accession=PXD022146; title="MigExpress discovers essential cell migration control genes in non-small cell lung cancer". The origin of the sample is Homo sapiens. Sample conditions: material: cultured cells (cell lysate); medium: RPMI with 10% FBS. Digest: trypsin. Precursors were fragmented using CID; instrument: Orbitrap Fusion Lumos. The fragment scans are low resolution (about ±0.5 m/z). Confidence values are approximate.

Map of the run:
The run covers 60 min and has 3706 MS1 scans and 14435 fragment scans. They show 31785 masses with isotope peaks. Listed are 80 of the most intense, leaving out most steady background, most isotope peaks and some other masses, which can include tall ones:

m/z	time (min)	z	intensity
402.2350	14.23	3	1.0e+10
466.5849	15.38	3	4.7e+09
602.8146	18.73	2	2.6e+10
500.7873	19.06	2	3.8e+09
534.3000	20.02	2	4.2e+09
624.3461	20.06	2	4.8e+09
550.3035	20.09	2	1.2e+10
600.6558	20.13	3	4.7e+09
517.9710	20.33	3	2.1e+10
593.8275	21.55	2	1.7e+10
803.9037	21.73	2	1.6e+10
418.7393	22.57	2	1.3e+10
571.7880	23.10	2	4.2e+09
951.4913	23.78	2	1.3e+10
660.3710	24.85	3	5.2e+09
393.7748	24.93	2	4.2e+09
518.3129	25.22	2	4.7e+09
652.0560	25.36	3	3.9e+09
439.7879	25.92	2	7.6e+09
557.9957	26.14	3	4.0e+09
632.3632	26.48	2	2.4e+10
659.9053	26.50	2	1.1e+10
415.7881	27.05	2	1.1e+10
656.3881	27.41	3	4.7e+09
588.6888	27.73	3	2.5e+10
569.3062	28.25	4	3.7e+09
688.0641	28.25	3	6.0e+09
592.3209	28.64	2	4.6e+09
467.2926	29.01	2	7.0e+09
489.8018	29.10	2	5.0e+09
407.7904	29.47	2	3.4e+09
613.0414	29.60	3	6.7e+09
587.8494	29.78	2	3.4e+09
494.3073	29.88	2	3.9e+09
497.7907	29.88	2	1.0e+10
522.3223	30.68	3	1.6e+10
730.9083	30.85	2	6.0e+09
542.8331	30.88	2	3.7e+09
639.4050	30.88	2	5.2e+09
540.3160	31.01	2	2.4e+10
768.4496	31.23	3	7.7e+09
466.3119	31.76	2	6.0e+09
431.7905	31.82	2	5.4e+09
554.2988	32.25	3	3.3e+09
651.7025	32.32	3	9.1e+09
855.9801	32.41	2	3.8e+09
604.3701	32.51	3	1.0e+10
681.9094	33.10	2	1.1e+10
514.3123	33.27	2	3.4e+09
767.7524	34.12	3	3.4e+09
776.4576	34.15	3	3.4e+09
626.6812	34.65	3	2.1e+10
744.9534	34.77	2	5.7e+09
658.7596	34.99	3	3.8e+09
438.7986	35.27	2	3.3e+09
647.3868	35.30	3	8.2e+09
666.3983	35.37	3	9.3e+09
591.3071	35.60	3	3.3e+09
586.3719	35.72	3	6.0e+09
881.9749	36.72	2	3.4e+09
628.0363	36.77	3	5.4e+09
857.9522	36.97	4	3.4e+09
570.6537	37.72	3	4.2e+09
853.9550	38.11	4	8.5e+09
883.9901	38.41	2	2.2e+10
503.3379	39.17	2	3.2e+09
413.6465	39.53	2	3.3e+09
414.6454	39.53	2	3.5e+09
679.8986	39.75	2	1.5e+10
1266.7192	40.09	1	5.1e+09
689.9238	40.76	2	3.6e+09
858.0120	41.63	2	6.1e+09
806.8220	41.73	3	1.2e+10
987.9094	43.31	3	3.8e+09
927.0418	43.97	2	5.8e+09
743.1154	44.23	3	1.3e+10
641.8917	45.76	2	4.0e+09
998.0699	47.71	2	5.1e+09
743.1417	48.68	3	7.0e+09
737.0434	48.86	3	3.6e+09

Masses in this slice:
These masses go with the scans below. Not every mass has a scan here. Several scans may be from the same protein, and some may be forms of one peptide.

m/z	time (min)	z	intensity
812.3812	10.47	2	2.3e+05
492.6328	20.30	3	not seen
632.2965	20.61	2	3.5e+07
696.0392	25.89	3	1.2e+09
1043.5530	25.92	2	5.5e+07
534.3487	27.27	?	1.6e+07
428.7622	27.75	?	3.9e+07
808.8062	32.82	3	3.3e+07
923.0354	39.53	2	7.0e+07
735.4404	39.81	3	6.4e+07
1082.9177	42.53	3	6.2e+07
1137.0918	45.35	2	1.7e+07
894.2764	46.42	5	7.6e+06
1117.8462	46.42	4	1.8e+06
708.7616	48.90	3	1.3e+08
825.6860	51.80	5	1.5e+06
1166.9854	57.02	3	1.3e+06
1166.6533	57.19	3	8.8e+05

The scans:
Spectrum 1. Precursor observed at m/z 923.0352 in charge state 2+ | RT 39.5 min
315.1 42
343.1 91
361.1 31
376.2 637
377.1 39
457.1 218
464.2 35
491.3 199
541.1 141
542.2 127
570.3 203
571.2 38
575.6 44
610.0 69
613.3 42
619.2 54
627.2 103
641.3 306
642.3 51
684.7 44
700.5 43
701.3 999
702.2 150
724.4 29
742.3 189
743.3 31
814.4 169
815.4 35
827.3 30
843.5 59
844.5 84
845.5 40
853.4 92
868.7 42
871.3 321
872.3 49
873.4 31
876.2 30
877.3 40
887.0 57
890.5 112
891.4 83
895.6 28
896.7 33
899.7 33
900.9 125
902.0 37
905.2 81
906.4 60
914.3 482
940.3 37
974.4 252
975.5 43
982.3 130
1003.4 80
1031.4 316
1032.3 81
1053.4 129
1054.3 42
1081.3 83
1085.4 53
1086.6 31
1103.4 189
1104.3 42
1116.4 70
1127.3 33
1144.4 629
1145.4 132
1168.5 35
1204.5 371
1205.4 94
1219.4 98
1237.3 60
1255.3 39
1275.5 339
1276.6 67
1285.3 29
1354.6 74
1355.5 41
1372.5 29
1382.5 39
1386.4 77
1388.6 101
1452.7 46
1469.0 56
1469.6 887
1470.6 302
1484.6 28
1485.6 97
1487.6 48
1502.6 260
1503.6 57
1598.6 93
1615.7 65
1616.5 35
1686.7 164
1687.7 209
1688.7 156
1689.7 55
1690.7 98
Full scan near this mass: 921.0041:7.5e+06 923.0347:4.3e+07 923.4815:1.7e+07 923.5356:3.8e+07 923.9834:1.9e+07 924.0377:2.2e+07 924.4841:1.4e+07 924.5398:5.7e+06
Fragment ions: 376.2 [y(1)+ +K(tmt)], 491.3 [y(2)+ +D], 701.3 [y(4)+ +PL], 814.4 [y(5)+ +L], 974.4 [y(6)+ +C(cam)], 1103.4 [y(7)+ +E], 1204.5 [y(8)+ +T], 1275.5 [y(9)+ +A], 1388.6 [y(10)+ +L], 1502.6 [y(11)+ +N], 343.1 [b(1)+ +(tmt)-L], 457.1 [b(2)+ +N], 570.3 [b(3)+ +L], 641.3 [b(4)+ +A], 742.3 [b(5)+ +T], 871.3 [b(6)+ +E], 1031.4 [b(7)+ +C(cam)], 1144.4 [b(8)+ +L], 1354.6 [b(10)+ +PL], 1469.6 [b(11)+ +D], 1085.4 [y(7)-H2O+], 1484.6 [y(11)-H2O+], 1485.6 [y(11)-NH3+], 724.4 [b(5)-H2O+], 853.4 [b(6)-H2O+], 1452.7 [b(11)-NH3+], 315.1 [a(1)+], 613.3 [a(4)+], 1003.4 [a(7)+], 1116.4 [a(8)+], 914.3 [parent-H2O++], 377.1 [y(1)+ isotope], 571.2 [b(3)+ isotope], 642.3 [b(4)+ isotope], 702.2 [y(4)+ isotope], 743.3 [b(5)+ isotope], 815.4 [y(5)+ isotope], 872.3 [b(6)+ isotope], 975.5 [y(6)+ isotope], 1032.3 [b(7)+ isotope], 1086.6 [y(7)-H2O+ isotope], 1104.3 [y(7)+ isotope], 1145.4 [b(8)+ isotope], 1205.4 [y(8)+ isotope], 1276.6 [y(9)+ isotope], 1355.5 [b(10)+ isotope], 1470.6 [b(11)+ isotope], 1503.6 [y(11)+ isotope]
Ranking: {"(tmt)-LNLATEC(cam)LPLDK(tmt)": "99%"}

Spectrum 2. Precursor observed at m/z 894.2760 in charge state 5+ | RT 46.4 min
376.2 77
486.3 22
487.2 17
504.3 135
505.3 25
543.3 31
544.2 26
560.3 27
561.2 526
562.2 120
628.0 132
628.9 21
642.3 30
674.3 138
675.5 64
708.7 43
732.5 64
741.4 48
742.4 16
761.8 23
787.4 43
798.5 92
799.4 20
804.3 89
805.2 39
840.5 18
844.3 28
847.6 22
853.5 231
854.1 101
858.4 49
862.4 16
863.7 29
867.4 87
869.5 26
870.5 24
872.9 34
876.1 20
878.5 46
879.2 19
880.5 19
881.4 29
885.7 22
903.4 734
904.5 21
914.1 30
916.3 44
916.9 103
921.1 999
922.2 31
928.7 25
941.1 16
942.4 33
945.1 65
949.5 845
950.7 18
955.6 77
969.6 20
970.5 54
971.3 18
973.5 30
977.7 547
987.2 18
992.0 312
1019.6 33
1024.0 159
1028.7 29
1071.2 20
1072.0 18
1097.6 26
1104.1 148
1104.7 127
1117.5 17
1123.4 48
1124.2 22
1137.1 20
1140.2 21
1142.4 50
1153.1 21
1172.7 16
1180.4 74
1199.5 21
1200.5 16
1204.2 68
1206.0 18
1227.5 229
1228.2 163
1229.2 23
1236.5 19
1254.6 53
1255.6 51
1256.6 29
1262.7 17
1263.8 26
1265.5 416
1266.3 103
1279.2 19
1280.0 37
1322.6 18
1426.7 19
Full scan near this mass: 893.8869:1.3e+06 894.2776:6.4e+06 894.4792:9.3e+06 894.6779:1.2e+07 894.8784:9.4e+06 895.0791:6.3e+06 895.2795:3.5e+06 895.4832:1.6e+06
Fragment ions: 376.2 [y(1)+ +K(tmt)], 504.3 [y(2)+ +Q], 561.2 [y(3)+ +G], 674.3 [y(4)+ +I], 787.4 [y(5)+ +L], 858.4 [y(6)+ +A], 955.6 [y(17)++], 949.5 [b(12)++], 804.3 [b(17)+++], 853.5 [b(18)+++ +F], 1227.5 [b(30)+++], 1265.5 [b(31)+++ +L], 486.3 [y(2)-H2O+], 505.3 [y(2)+ isotope], 562.2 [y(3)+ isotope], 675.5 [y(4)+ isotope]
Ranking: {"(tmt)-FFSDK(tmt)ETFHDIAQVASEFPGAQHYVGGNAALIGQK(tmt)": "99%"}

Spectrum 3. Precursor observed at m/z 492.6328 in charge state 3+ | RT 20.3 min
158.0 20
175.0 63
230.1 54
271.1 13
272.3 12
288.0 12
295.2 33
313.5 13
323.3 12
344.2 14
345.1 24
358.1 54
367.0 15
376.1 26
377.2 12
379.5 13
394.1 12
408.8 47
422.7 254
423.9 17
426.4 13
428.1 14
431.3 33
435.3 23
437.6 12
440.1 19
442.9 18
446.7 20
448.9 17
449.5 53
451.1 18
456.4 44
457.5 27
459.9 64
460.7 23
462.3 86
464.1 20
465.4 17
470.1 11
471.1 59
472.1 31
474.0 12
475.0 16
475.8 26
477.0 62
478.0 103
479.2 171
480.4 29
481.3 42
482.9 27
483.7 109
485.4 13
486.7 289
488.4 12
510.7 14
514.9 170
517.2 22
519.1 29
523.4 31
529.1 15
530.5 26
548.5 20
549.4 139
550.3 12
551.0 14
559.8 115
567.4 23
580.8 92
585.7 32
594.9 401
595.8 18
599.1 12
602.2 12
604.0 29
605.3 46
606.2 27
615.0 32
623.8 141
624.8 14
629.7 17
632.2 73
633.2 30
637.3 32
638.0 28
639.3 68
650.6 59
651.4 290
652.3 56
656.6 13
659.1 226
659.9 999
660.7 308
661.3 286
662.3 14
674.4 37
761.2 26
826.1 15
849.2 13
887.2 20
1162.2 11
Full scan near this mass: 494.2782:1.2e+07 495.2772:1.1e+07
Fragment ions: 175.0 [y(1)+ +R], 519.1 [y(4)+ +AC(cam)L], 632.2 [y(5)+ +L], 559.8 [y(7)++ +K(tmt)E], 422.7 [b(3)++ +(tmt)-QK(tmt)E], 479.2 [b(4)++ +L], 514.9 [b(5)++ +A], 594.9 [b(6)++ +C(cam)], 651.4 [b(7)++ +L], 431.3 [y(3)-NH3+], 486.7 [parent-H2O+++], 633.2 [y(5)+ isotope]
Ranking: {"(tmt)-QK(tmt)ELAC(cam)LR": "99%"}

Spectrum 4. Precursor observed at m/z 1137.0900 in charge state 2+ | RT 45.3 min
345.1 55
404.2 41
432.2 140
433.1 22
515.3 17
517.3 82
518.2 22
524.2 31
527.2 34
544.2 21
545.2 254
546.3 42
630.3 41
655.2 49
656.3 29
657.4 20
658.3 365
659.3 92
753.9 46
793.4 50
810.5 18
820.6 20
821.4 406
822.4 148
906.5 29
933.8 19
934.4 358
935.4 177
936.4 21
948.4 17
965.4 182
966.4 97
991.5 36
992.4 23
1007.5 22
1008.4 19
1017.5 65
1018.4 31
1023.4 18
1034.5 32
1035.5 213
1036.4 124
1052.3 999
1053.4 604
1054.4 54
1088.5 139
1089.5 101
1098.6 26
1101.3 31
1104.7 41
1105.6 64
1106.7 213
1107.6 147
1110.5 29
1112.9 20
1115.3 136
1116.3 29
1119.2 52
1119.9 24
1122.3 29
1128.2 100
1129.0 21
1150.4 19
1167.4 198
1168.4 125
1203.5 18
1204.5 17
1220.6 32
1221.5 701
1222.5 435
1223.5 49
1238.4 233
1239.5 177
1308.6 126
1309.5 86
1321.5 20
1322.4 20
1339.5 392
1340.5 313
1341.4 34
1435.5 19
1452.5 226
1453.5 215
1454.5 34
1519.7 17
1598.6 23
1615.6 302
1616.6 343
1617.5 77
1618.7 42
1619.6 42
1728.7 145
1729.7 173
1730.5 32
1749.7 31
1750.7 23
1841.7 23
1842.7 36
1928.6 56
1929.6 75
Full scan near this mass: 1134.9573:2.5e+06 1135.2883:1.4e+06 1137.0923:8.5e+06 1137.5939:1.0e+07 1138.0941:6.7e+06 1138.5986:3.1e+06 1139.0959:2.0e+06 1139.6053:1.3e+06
Fragment ions: 524.2 [y(4)+], 655.2 [y(5)+ +M], 965.4 [y(8)+ +PNV], 1052.3 [y(9)+ +S], 1167.4 [y(10)+ +D], 1238.4 [y(11)+ +A], 1339.5 [y(12)+ +T], 1452.5 [y(13)+ +L], 1615.6 [y(14)+ +Y], 1728.7 [y(15)+ +I], 1841.7 [y(16)+ +I], 345.1 [b(1)+ +(tmt)-D], 432.2 [b(2)+ +S], 545.2 [b(3)+ +I], 658.3 [b(4)+ +I], 821.4 [b(5)+ +Y], 934.4 [b(6)+ +L], 1035.5 [b(7)+ +T], 1106.7 [b(8)+ +A], 1221.5 [b(9)+ +D], 1308.6 [b(10)+ +S], 1519.7 [b(12)+ +PN], 1749.7 [b(14)+ +VM], 948.4 [y(8)-NH3+], 1034.5 [y(9)-H2O+], 1150.4 [y(10)-NH3+], 1220.6 [y(11)-H2O+], 1321.5 [y(12)-H2O+], 1598.6 [y(14)-NH3+], 527.2 [b(3)-H2O+], 1017.5 [b(7)-H2O+], 1088.5 [b(8)-H2O+], 1203.5 [b(9)-H2O+], 404.2 [a(2)+], 517.3 [a(3)+], 630.3 [a(4)+], 793.4 [a(5)+], 906.5 [a(6)+], 1007.5 [a(7)+], 1128.2 [parent-H2O++], 433.1 [b(2)+ isotope], 546.3 [b(3)+ isotope], 659.3 [b(4)+ isotope], 822.4 [b(5)+ isotope], 935.4 [b(6)+ isotope], 966.4 [y(8)+ isotope], 1036.4 [b(7)+ isotope], 1053.4 [y(9)+ isotope], 1089.5 [b(8)-H2O+ isotope], 1107.6 [b(8)+ isotope], 1168.4 [y(10)+ isotope], 1222.5 [b(9)+ isotope], 1239.5 [y(11)+ isotope], 1309.5 [b(10)+ isotope], 1340.5 [y(12)+ isotope], 1453.5 [y(13)+ isotope], 1616.6 [y(14)+ isotope], 1729.7 [y(15)+ isotope], 1750.7 [b(14)+ isotope]
Ranking: {"(tmt)-DSIIYLTADSPNVMTTFR": "99%"}

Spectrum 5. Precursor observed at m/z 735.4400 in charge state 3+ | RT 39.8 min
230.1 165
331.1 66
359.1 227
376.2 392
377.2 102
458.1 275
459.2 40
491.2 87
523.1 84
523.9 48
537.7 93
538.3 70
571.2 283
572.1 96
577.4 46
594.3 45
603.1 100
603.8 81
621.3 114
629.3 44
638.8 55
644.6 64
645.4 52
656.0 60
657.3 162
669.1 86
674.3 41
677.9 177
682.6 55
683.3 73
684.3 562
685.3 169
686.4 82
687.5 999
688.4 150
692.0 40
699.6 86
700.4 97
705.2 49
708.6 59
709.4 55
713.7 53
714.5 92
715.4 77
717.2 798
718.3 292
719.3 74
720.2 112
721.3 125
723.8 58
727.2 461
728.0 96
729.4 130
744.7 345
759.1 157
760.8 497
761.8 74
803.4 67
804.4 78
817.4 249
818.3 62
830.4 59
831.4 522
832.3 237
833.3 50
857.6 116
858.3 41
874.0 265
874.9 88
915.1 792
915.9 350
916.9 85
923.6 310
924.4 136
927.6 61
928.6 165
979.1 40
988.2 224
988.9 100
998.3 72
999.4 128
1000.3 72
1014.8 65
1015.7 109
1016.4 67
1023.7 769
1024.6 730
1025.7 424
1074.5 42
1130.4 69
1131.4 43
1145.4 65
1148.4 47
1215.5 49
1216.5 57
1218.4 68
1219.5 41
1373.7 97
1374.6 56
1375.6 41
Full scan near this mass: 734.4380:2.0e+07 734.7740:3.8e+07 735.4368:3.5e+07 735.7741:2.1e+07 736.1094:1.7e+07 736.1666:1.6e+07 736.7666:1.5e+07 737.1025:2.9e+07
Fragment ions: 376.2 [y(1)+ +K(tmt)], 491.2 [y(2)+ +D], 717.2 [y(4)+ +PE], 1074.5 [y(5)+ +K(tmt)], 537.7 [y(5)++], 603.8 [y(6)++ +M], 638.8 [y(7)++ +A], 1373.7 [y(8)+ +P], 687.5 [y(8)++], 760.8 [y(9)++ +F], 817.4 [y(10)++ +L], 874.0 [y(11)++ +L], 923.6 [y(12)++ +V], 458.1 [b(2)+ +(tmt)-EV], 571.2 [b(3)+ +L], 684.3 [b(4)+ +L], 831.4 [b(5)+ +F], 928.6 [b(6)+ +P], 999.4 [b(7)+ +A], 1130.4 [b(8)+ +M], 744.7 [b(9)++ +K(tmt)], 857.6 [b(11)++ +PE], 915.1 [b(12)++ +D], 594.3 [y(6)-H2O++], 331.1 [a(1)+], 803.4 [a(5)+], 729.4 [parent-H2O+++], 377.2 [y(1)+ isotope], 459.2 [b(2)+ isotope], 572.1 [b(3)+ isotope], 685.3 [b(4)+ isotope], 718.3 [y(4)+ isotope], 832.3 [b(5)+ isotope], 1000.3 [b(7)+ isotope], 1131.4 [b(8)+ isotope], 1374.6 [y(8)+ isotope]
Ranking: {"(tmt)-EVLLFPAMK(tmt)PEDK(tmt)": "99%"}

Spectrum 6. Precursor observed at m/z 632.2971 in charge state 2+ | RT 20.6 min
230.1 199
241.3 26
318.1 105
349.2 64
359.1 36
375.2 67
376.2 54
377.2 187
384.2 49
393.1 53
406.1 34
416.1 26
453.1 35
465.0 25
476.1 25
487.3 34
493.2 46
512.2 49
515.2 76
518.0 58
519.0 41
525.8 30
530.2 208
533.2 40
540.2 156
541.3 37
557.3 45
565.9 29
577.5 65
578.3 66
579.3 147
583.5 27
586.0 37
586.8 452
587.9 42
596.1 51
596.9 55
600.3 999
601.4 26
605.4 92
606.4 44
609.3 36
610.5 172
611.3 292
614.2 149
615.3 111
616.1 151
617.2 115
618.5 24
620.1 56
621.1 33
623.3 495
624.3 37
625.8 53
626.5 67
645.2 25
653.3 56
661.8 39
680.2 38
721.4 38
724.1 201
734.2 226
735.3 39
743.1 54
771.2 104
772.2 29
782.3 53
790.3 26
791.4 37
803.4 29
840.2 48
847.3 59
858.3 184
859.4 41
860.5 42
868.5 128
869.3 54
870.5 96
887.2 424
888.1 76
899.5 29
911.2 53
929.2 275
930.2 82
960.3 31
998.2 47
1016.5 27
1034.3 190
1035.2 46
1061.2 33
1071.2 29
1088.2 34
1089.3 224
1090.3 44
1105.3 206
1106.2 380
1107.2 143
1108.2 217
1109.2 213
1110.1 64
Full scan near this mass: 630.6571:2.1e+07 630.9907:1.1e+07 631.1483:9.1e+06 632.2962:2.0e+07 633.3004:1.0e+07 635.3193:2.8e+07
Fragment ions: 406.1 [y(3)+ +AC(cam)R], 493.2 [y(4)+ +S], 724.1 [y(6)+ +AC(cam)], 887.2 [y(7)+ +Y], 377.2 [b(1)+ +(tmt)-F], 540.2 [b(2)+ +Y], 611.3 [b(3)+ +A], 771.2 [b(4)+ +C(cam)], 858.3 [b(5)+ +S], 929.2 [b(6)+ +A], 1089.3 [b(7)+ +C(cam)], 476.1 [y(4)-NH3+], 840.2 [b(5)-H2O+], 911.2 [b(6)-H2O+], 349.2 [a(1)+], 512.2 [a(2)+], 318.1 [y(2)-NH3+ or y(5)-H2O++], 623.3 [parent-H2O++], 541.3 [b(2)+ isotope], 772.2 [b(4)+ isotope], 859.4 [b(5)+ isotope], 888.1 [y(7)+ isotope], 930.2 [b(6)+ isotope], 1090.3 [b(7)+ isotope]
Ranking: {"(tmt)-FYAC(cam)SAC(cam)R": "99%"}

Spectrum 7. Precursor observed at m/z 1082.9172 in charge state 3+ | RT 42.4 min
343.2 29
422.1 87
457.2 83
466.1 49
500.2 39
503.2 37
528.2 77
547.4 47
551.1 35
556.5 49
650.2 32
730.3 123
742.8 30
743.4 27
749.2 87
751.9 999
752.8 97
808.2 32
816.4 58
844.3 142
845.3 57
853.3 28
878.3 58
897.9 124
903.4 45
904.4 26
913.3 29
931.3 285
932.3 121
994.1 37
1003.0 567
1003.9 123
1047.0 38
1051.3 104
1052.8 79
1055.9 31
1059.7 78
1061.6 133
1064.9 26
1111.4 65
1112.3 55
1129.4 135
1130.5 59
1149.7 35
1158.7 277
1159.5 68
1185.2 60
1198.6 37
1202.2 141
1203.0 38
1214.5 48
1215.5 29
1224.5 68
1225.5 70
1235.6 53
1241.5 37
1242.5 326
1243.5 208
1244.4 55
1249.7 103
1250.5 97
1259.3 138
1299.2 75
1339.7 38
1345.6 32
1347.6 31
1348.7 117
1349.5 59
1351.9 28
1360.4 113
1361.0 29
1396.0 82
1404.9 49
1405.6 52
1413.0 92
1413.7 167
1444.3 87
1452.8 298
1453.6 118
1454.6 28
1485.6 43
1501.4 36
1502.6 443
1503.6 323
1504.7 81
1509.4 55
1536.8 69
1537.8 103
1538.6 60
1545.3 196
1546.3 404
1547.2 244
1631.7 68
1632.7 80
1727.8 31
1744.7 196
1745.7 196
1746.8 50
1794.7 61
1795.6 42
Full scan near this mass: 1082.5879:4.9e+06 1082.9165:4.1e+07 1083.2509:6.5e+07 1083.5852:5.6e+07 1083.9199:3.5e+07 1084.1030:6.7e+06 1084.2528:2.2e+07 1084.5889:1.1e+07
Fragment ions: 422.1 [y(3)+ +SC(cam)R], 551.1 [y(4)+ +E], 650.2 [y(5)+ +V], 749.2 [y(6)+ +V], 878.3 [y(7)+ +E], 1235.6 [y(8)+ +K(tmt)], 1405.6 [y(10)+ +GL], 1502.6 [y(11)+ +P], 751.9 [y(11)++], 1631.7 [y(12)+ +E], 1794.7 [y(13)+ +Y], 897.9 [y(13)++], 1003.0 [y(15)++ +PI], 1059.7 [y(16)++ +L], 1158.7 [y(18)++ +PT], 1202.2 [y(19)++ +S], 1259.3 [y(20)++ +N], 1360.4 [y(21)++ +W(ox)], 1396.0 [y(22)++ +A], 343.2 [b(1)+ +(tmt)-I], 457.2 [b(2)+ +N], 528.2 [b(3)+ +A], 730.3 [b(4)+ +W(ox)], 844.3 [b(5)+ +N], 931.3 [b(6)+ +S], 1129.4 [b(8)+ +PT], 1242.5 [b(9)+ +L], 1744.7 [b(13)+], 1185.2 [b(17)++], 1249.7 [b(18)++ +E], 1299.2 [b(19)++ +V], 1413.7 [b(21)++ +VE], 1536.8 [b(23)++ +SC(cam)], 913.3 [b(6)-H2O+], 1111.4 [b(8)-H2O+], 1224.5 [b(9)-H2O+], 1225.5 [b(9)-NH3+], 1727.8 [b(13)-NH3+], 500.2 [a(3)+], 903.4 [a(6)+], 1348.7 [y(9)+ or b(20)++], 1452.8 [y(23)++ or b(11)+], 845.3 [b(5)+ isotope], 932.3 [b(6)+ isotope], 1112.3 [b(8)-H2O+ isotope], 1130.5 [b(8)+ isotope], 1243.5 [b(9)+ isotope], 1503.6 [y(11)+ isotope], 1632.7 [y(12)+ isotope], 1745.7 [b(13)+ isotope], 1795.6 [y(13)+ isotope]
Ranking: {"(tmt)-INAW(ox)NSPTLPIYEPGLK(tmt)EVVESC(cam)R": "90%"}

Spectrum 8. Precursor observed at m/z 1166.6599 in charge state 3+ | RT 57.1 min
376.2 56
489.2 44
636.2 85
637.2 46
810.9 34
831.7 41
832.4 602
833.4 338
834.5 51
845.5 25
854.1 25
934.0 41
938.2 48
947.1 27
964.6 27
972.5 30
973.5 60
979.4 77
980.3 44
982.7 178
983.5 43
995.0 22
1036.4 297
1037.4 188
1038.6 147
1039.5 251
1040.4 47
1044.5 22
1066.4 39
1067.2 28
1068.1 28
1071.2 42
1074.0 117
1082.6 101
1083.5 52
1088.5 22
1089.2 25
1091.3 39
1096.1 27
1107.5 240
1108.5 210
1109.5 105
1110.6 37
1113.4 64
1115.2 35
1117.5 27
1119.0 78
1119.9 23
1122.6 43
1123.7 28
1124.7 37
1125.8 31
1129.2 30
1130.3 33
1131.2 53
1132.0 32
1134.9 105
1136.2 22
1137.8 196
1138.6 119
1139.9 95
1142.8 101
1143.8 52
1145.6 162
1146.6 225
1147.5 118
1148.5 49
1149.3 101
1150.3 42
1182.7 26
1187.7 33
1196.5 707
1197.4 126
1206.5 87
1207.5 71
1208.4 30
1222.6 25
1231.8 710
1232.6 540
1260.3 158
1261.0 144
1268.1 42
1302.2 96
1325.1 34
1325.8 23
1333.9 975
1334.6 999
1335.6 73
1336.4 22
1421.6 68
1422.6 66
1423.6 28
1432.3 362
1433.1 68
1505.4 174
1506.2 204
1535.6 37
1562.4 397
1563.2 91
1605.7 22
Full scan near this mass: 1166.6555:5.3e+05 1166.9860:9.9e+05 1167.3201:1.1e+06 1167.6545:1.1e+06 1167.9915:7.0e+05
Fragment ions: 376.2 [y(1)+ +K(tmt)], 489.2 [y(2)+ +L], 636.2 [y(3)+ +F], 832.4 [y(5)+ +PV], 979.4 [y(6)+ +M(ox)], 1036.4 [y(7)+ +G], 1107.5 [y(8)+ +A], 1206.5 [y(9)+ +V], 1334.6 [y(10)+ +Q], 1421.6 [y(11)+ +S], 1605.7 [y(13)+ +AL], 1117.5 [y(18)++], 1506.2 [y(25)++], 1066.4 [b(7)+], 947.1 [b(14)++], 982.7 [b(15)++ +A], 1039.5 [b(16)++ +L], 1082.6 [b(17)++ +S], 1146.6 [b(18)++ +Q], 1196.5 [b(19)++ +V], 1231.8 [b(20)++ +A], 1260.3 [b(21)++ +G], 1333.9 [b(22)++ +M(ox)], 1432.3 [b(24)++ +PV], 1505.4 [b(25)++ +F], 1137.8 [b(18)-H2O++], 1074.0 [b(17)-NH3++ or b(17)-H2O++], 637.2 [y(3)+ isotope], 833.4 [y(5)+ isotope], 980.3 [y(6)+ isotope], 1037.4 [y(7)+ isotope], 1067.2 [b(7)+ isotope], 1108.5 [y(8)+ isotope], 1207.5 [y(9)+ isotope], 1335.6 [y(10)+ isotope], 1422.6 [y(11)+ isotope]
Ranking: {"(tmt)-QEPFHVVTPLLESWALSQVAGM(ox)PVFLK(tmt)": "90%"}

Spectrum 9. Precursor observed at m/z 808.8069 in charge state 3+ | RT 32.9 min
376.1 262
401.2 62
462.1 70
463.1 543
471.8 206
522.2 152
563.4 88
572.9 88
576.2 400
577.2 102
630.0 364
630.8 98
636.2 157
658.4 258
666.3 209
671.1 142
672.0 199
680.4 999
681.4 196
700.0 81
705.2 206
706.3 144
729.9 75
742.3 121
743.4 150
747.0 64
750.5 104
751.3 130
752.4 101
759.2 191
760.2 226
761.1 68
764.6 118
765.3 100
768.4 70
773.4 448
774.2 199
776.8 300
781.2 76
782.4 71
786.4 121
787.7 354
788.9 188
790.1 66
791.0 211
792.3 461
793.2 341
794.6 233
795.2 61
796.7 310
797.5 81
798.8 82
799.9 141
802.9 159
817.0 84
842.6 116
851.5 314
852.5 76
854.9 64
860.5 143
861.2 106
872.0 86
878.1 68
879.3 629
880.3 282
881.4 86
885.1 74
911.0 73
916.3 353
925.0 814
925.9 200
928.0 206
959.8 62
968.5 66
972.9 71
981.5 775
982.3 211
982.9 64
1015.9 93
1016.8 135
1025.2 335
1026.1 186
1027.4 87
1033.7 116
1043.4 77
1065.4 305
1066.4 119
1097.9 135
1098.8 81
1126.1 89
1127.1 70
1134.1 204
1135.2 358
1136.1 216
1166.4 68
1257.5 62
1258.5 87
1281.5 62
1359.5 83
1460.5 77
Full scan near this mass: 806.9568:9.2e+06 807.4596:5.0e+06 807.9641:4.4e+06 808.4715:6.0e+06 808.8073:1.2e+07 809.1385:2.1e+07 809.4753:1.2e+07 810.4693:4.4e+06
Fragment ions: 376.1 [y(1)+ +K(tmt)], 463.1 [y(2)+ +S], 576.2 [y(3)+ +L], 705.2 [y(4)+ +E], 792.3 [y(5)+ +S], 879.3 [y(6)+ +S], 1065.4 [y(7)+ +W], 1166.4 [y(8)+ +T], 742.3 [y(11)++ +TTN], 798.8 [y(12)++ +L], 854.9 [y(13)++ +I], 1033.7 [y(14)++ +K(tmt)], 471.8 [b(4)++], 1043.4 [b(5)+ +T], 522.2 [b(5)++], 572.9 [b(6)++ +T], 1258.5 [b(7)+ +N], 630.0 [b(7)++], 680.4 [b(8)++ +T], 773.4 [b(9)++ +W], 817.0 [b(10)++ +S], 860.5 [b(11)++ +S], 925.0 [b(12)++ +E], 981.5 [b(13)++ +L], 1025.2 [b(14)++ +S], 851.5 [b(11)-H2O++], 1015.9 [b(14)-H2O++], 802.9 [parent-H2O+++], 577.2 [y(3)+ isotope], 880.3 [y(6)+ isotope], 1066.4 [y(7)+ isotope]
Ranking: {"(tmt)-EK(tmt)ILTTNTWSSELSK(tmt)": "99%"}

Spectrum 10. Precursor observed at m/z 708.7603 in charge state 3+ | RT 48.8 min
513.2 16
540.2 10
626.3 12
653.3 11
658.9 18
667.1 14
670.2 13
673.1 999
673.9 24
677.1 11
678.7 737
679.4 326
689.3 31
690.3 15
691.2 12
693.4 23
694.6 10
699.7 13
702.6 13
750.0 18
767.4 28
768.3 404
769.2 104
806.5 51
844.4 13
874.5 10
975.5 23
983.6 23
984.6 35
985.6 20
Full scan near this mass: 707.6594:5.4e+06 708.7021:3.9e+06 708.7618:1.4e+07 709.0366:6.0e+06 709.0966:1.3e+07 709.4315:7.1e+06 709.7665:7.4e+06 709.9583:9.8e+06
Fragment ions: 678.7 [y(9)++], 768.3 [b(4)+], 693.4 [b(7)++ +PYK(tmt)], 806.5 [b(9)++ +LL], 975.5 [b(12)++ +PLQ], 769.2 [b(4)+ isotope]
Ranking: {"(tmt)-FYIDPYK(tmt)LLPLQR": "99%"}

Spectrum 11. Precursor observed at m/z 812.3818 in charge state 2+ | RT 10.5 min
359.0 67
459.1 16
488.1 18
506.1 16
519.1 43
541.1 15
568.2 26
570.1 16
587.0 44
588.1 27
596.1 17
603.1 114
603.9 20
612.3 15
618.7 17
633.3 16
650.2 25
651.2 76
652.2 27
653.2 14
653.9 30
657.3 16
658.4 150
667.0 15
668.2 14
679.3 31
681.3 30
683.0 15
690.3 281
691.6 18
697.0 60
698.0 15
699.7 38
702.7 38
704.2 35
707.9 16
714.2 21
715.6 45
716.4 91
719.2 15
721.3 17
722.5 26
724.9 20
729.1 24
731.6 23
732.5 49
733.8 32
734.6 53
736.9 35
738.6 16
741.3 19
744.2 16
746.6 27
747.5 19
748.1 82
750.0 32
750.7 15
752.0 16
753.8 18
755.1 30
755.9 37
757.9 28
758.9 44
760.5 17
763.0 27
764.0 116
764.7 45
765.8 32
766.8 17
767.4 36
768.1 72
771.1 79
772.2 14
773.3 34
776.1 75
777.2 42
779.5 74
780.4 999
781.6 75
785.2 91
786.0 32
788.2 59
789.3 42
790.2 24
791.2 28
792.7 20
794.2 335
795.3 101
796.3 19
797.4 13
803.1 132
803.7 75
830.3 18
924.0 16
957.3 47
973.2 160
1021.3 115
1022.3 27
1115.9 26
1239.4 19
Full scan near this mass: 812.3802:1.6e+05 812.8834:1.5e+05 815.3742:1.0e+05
Fragment ions: none
Ranking: no confident match

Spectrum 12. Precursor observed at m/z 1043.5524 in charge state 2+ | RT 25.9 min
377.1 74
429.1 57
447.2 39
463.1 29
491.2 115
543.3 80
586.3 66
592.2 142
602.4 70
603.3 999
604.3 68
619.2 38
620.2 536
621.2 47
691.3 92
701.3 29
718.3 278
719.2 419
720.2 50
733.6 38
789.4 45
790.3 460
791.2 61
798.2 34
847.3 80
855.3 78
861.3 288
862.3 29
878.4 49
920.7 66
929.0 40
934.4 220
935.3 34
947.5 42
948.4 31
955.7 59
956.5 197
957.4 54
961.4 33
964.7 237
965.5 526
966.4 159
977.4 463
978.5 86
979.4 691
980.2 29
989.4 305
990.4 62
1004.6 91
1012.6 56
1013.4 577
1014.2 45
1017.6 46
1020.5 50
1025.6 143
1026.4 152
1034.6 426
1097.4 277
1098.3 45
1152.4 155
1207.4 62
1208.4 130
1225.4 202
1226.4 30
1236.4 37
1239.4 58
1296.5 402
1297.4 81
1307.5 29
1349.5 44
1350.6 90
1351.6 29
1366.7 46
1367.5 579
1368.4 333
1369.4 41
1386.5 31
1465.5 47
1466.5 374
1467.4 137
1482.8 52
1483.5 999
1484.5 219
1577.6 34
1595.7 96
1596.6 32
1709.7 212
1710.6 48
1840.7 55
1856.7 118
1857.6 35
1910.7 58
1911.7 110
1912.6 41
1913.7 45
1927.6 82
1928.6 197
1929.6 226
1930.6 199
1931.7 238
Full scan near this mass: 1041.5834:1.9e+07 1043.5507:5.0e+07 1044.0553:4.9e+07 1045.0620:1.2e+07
Fragment ions: 603.3 [y(3)+ +K(tmt)AR], 718.3 [y(4)+ +D], 847.3 [y(5)+ +E], 934.4 [y(6)+ +S], 1097.4 [y(7)+ +Y], 1225.4 [y(8)+ +Q], 1296.5 [y(9)+ +A], 1367.5 [y(10)+ +A], 1466.5 [y(11)+ +V], 1595.7 [y(12)+ +E], 798.2 [y(12)++], 1709.7 [y(13)+ +N], 855.3 [y(13)++], 377.1 [b(1)+ +(tmt)-F], 491.2 [b(2)+ +N], 620.2 [b(3)+ +E], 719.2 [b(4)+ +V], 790.3 [b(5)+ +A], 861.3 [b(6)+ +A], 989.4 [b(7)+ +Q], 1152.4 [b(8)+ +Y], 1239.4 [b(9)+ +S], 1483.5 [b(11)+ +ED], 1840.7 [b(12)+ +K(tmt)], 1911.7 [b(13)+ +A], 956.5 [b(13)++], 586.3 [y(3)-NH3+], 1208.4 [y(8)-NH3+], 1349.5 [y(10)-H2O+], 1577.6 [y(12)-H2O+], 1465.5 [b(11)-H2O+], 463.1 [a(2)+], 592.2 [a(3)+], 691.3 [a(4)+], 961.4 [a(7)+], 1350.6 [y(10)-NH3+ or b(10)-H2O+], 1034.6 [parent-H2O++], 604.3 [y(3)+ isotope], 621.2 [b(3)+ isotope], 720.2 [b(4)+ isotope], 791.2 [b(5)+ isotope], 862.3 [b(6)+ isotope], 935.3 [y(6)+ isotope], 990.4 [b(7)+ isotope], 1098.3 [y(7)+ isotope], 1226.4 [y(8)+ isotope], 1297.4 [y(9)+ isotope], 1467.4 [y(11)+ isotope], 1484.5 [b(11)+ isotope], 1596.6 [y(12)+ isotope], 1710.6 [y(13)+ isotope], 1912.6 [b(13)+ isotope]
Ranking: {"(tmt)-FNEVAAQYSEDK(tmt)AR": "99%"}

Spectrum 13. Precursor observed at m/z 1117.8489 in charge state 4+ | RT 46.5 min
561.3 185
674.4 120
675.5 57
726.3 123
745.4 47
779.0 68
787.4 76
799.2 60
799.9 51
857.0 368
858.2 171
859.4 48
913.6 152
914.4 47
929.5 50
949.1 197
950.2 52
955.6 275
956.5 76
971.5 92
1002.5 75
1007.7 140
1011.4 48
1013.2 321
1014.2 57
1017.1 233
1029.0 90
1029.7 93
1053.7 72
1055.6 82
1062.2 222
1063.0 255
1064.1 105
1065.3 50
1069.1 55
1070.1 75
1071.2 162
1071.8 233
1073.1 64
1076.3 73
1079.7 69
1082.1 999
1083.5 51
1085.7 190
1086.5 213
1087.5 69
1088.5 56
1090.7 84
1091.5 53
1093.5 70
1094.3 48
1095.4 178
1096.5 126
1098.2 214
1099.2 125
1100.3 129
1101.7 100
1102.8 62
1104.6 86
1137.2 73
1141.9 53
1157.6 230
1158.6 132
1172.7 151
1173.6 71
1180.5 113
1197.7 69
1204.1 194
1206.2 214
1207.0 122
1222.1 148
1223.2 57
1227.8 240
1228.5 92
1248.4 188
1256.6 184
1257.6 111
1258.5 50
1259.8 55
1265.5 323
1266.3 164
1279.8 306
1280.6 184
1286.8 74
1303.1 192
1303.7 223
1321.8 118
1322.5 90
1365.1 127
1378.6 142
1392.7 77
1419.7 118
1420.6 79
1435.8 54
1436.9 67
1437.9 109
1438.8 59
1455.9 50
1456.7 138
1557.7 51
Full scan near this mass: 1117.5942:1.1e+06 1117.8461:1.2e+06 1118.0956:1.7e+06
Fragment ions: 561.3 [y(3)+ +GQK(tmt)], 674.4 [y(4)+ +I], 787.4 [y(5)+ +L], 929.5 [y(7)+ +AA], 1157.6 [y(10)+ +GGN], 1256.6 [y(11)+ +V], 1419.7 [y(12)+ +Y], 955.6 [y(17)++], 1029.0 [y(18)++ +F], 1093.5 [y(19)++ +E], 1137.2 [y(20)++ +S], 1172.7 [y(21)++ +A], 1222.1 [y(22)++ +V], 1321.8 [y(24)++ +AQ], 1378.6 [y(25)++ +I], 1435.8 [y(26)++ +D], 726.3 [b(4)+], 857.0 [b(10)++], 949.1 [b(12)++ +IA], 1013.2 [b(13)++ +Q], 1098.2 [b(15)++ +VA], 1206.2 [b(17)++ +SE], 1279.8 [b(18)++ +F], 1204.1 [b(29)+++], 1227.8 [b(30)+++ +A], 1265.5 [b(31)+++ +L], 1303.1 [b(32)+++ +I], 675.5 [y(4)+ isotope], 1158.6 [y(10)+ isotope], 1257.6 [y(11)+ isotope], 1420.6 [y(12)+ isotope]
Ranking: {"(tmt)-FFSDK(tmt)ETFHDIAQVASEFPGAQHYVGGNAALIGQK(tmt) selected as M+1": "95%"}

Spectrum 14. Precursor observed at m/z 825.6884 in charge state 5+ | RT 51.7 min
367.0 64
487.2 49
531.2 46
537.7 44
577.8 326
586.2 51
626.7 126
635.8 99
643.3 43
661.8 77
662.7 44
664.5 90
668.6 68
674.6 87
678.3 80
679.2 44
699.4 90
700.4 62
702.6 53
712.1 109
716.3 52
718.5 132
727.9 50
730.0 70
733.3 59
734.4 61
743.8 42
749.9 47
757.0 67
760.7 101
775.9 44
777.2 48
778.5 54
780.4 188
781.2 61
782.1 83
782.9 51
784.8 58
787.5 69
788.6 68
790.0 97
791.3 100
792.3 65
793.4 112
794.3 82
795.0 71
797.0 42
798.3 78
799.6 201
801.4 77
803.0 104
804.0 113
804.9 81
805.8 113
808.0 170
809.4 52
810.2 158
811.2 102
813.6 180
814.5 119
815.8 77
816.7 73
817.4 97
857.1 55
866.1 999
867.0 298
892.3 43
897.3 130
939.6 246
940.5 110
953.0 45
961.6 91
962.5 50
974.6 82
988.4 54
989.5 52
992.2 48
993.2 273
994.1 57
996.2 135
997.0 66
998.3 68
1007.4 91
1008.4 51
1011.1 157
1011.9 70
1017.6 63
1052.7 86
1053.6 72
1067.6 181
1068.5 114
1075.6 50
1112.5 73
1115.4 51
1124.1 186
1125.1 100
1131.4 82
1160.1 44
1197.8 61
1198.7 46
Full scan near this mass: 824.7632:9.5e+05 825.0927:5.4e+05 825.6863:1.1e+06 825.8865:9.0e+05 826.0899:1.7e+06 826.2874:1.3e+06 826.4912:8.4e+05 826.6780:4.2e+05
Fragment ions: 782.1 [y(7)++], 866.1 [y(9)++ +PA], 939.6 [y(10)++ +F], 996.2 [y(11)++ +L], 1052.7 [y(12)++ +L], 531.2 [b(3)+ +(tmt)-VAM], 678.3 [b(4)+ +F], 791.3 [b(5)+ +L], 1007.4 [b(7)+ +TD], 961.6 [b(13)++], 1067.6 [b(15)++ +VL], 1124.1 [b(16)++ +L], 897.3 [b(12)++ or y(15)+++], 1011.1 [b(14)++ or y(18)+++], 679.2 [b(4)+ isotope], 792.3 [b(5)+ isotope], 1008.4 [b(7)+ isotope]
Ranking: {"(tmt)-VAMFLTDSNNIK(tmt)EVLLFPAMK(tmt)PEDK(tmt)K(tmt)": "99%"}

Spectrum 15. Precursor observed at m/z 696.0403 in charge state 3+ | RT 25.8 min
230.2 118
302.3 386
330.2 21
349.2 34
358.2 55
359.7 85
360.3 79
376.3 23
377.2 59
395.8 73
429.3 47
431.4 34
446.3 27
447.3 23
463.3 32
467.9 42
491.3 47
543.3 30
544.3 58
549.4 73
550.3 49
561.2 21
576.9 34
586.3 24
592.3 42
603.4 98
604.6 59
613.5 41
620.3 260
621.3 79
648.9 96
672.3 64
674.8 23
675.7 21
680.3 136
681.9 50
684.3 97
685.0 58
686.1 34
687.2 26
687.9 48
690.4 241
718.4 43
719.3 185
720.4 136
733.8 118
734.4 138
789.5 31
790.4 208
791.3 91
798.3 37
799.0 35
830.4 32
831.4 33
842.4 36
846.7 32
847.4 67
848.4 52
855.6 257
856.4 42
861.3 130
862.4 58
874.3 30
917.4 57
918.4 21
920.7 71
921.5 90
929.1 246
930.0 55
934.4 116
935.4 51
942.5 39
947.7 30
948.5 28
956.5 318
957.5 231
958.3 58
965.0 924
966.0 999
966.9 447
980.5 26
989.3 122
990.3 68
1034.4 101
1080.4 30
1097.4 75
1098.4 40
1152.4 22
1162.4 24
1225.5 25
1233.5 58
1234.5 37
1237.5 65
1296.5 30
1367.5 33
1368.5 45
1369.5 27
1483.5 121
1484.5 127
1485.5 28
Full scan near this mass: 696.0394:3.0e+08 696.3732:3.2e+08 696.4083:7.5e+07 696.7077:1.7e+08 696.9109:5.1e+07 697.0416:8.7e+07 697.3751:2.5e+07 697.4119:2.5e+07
The same neutral mass as scan 12, in a different charge state and at about the same time. The peaks in common include scan 12's b(13)++, y(3)+, y(4)+, y(5)+, y(6)+, y(8)+, y(12)++ and y(13)++.
Fragment ions: 603.4 [y(3)+ +K(tmt)AR], 302.3 [y(3)++], 718.4 [y(4)+ +D], 359.7 [y(4)++], 847.4 [y(5)+ +E], 934.4 [y(6)+ +S], 549.4 [y(7)++ +Y], 1225.5 [y(8)+ +Q], 648.9 [y(9)++ +A], 684.3 [y(10)++ +A], 733.8 [y(11)++ +V], 798.3 [y(12)++ +E], 855.6 [y(13)++ +N], 377.2 [b(1)+ +(tmt)-F], 491.3 [b(2)+ +N], 620.3 [b(3)+ +E], 719.3 [b(4)+ +V], 790.4 [b(5)+ +A], 861.3 [b(6)+ +A], 989.3 [b(7)+ +Q], 576.9 [b(8)++ +Y], 1368.5 [b(10)+ +SE], 1483.5 [b(11)+ +D], 956.5 [b(13)++ +K(tmt)A], 586.3 [y(3)-NH3+], 830.4 [y(5)-NH3+], 917.4 [y(6)-NH3+], 349.2 [a(1)+], 463.3 [a(2)+], 592.3 [a(3)+], 621.3 [b(3)+ isotope], 791.3 [b(5)+ isotope], 862.4 [b(6)+ isotope], 918.4 [y(6)-NH3+ isotope], 935.4 [y(6)+ isotope], 990.3 [b(7)+ isotope], 1369.5 [b(10)+ isotope], 1484.5 [b(11)+ isotope]
Ranking: {"(tmt)-FNEVAAQYSEDK(tmt)AR": "99%"}

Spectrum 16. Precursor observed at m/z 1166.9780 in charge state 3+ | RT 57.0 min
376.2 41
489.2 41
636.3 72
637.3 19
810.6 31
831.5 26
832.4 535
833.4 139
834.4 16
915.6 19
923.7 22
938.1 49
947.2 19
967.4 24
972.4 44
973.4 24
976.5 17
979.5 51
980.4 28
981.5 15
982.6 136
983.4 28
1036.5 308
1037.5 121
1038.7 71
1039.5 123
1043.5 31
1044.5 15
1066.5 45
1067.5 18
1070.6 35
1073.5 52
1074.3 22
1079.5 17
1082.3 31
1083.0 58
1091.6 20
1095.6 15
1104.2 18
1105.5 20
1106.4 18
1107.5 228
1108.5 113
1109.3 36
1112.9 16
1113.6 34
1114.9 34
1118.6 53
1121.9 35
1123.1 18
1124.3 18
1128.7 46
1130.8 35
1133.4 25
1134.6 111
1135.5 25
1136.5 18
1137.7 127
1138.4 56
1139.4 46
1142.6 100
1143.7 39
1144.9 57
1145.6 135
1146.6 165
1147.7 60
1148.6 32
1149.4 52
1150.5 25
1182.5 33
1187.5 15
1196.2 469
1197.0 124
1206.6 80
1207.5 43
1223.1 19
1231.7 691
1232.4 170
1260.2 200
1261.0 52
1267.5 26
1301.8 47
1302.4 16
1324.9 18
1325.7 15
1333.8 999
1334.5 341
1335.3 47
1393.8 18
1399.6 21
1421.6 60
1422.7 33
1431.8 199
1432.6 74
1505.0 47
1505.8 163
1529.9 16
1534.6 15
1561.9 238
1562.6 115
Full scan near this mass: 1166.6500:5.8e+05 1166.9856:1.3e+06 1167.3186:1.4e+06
Fragment ions: 376.2 [y(1)+ +K(tmt)], 489.2 [y(2)+ +L], 636.3 [y(3)+ +F], 832.4 [y(5)+ +PV], 979.5 [y(6)+ +M(ox)], 1036.5 [y(7)+ +G], 1107.5 [y(8)+ +A], 1206.6 [y(9)+ +V], 1334.5 [y(10)+ +Q], 1421.6 [y(11)+ +S], 967.4 [b(6)+], 1066.5 [b(7)+ +V], 982.6 [b(15)++], 1039.5 [b(16)++ +L], 1146.6 [b(18)++ +SQ], 1196.2 [b(19)++ +V], 1231.7 [b(20)++ +A], 1260.2 [b(21)++ +G], 1333.8 [b(22)++ +M(ox)], 1431.8 [b(24)++ +PV], 1149.4 [b(8)-H2O+], 1137.7 [b(18)-H2O++], 1561.9 [b(26)++ or y(26)-H2O++], 637.3 [y(3)+ isotope], 833.4 [y(5)+ isotope], 980.4 [y(6)+ isotope], 1037.5 [y(7)+ isotope], 1067.5 [b(7)+ isotope], 1108.5 [y(8)+ isotope]
Ranking: {"(tmt)-QEPFHVVTPLLESWALSQVAGM(ox)PVFLK(tmt) selected as M+1": "85%"}

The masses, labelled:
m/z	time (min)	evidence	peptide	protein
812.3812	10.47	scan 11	unknown	-
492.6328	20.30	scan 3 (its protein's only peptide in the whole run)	(tmt)-QK(tmt)ELAC(cam)LR	ANLN (rests on one peptide)
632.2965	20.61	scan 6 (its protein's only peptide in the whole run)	(tmt)-FYAC(cam)SAC(cam)R	ZCCHC4 (rests on one peptide)
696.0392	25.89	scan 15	(tmt)-FNEVAAQYSEDK(tmt)AR	PIN4
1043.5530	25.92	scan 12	(tmt)-FNEVAAQYSEDK(tmt)AR	PIN4
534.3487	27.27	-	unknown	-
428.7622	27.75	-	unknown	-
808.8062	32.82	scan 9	(tmt)-EK(tmt)ILTTNTWSSELSK(tmt)	UGDH
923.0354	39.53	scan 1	(tmt)-LNLATEC(cam)LPLDK(tmt)	TRMT10C
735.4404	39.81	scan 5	(tmt)-EVLLFPAMK(tmt)PEDK(tmt)	KARS1
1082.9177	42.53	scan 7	(tmt)-INAW(ox)NSPTLPIYEPGLK(tmt)EVVESC(cam)R	UGDH
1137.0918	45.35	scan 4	(tmt)-DSIIYLTADSPNVMTTFR	TRMT10C
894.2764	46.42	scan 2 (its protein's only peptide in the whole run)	(tmt)-FFSDK(tmt)ETFHDIAQVASEFPGAQHYVGGNAALIGQK(tmt)	ADPGK (rests on one peptide)
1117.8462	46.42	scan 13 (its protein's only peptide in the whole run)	(tmt)-FFSDK(tmt)ETFHDIAQVASEFPGAQHYVGGNAALIGQK(tmt) selected as M+1	ADPGK (rests on one peptide)
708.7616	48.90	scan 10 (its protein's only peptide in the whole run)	(tmt)-FYIDPYK(tmt)LLPLQR	GAR1 (rests on one peptide)
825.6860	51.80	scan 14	(tmt)-VAMFLTDSNNIK(tmt)EVLLFPAMK(tmt)PEDK(tmt)K(tmt)	KARS1
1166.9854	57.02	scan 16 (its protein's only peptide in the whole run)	(tmt)-QEPFHVVTPLLESWALSQVAGM(ox)PVFLK(tmt) selected as M+1	SDSL (rests on one peptide)
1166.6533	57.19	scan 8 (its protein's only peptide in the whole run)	(tmt)-QEPFHVVTPLLESWALSQVAGM(ox)PVFLK(tmt)	SDSL (rests on one peptide)

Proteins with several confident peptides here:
- Scans 1 and 4: 2 peptides of tRNA methyltransferase 10 homolog C (TRMT10C, Q7L0Y3). These scans cover residues 285-302 and 329-340 of its 403 residues.
- Scans 5 and 14: 2 peptides of Lysine--tRNA ligase (KARS1, Q15046). These scans cover residues 554-579 of its 597 residues.
- Scans 7 and 9: 2 peptides of UDP-glucose 6-dehydrogenase (UGDH, O60701). These scans cover residues 42-65 and 206-220 of its 494 residues.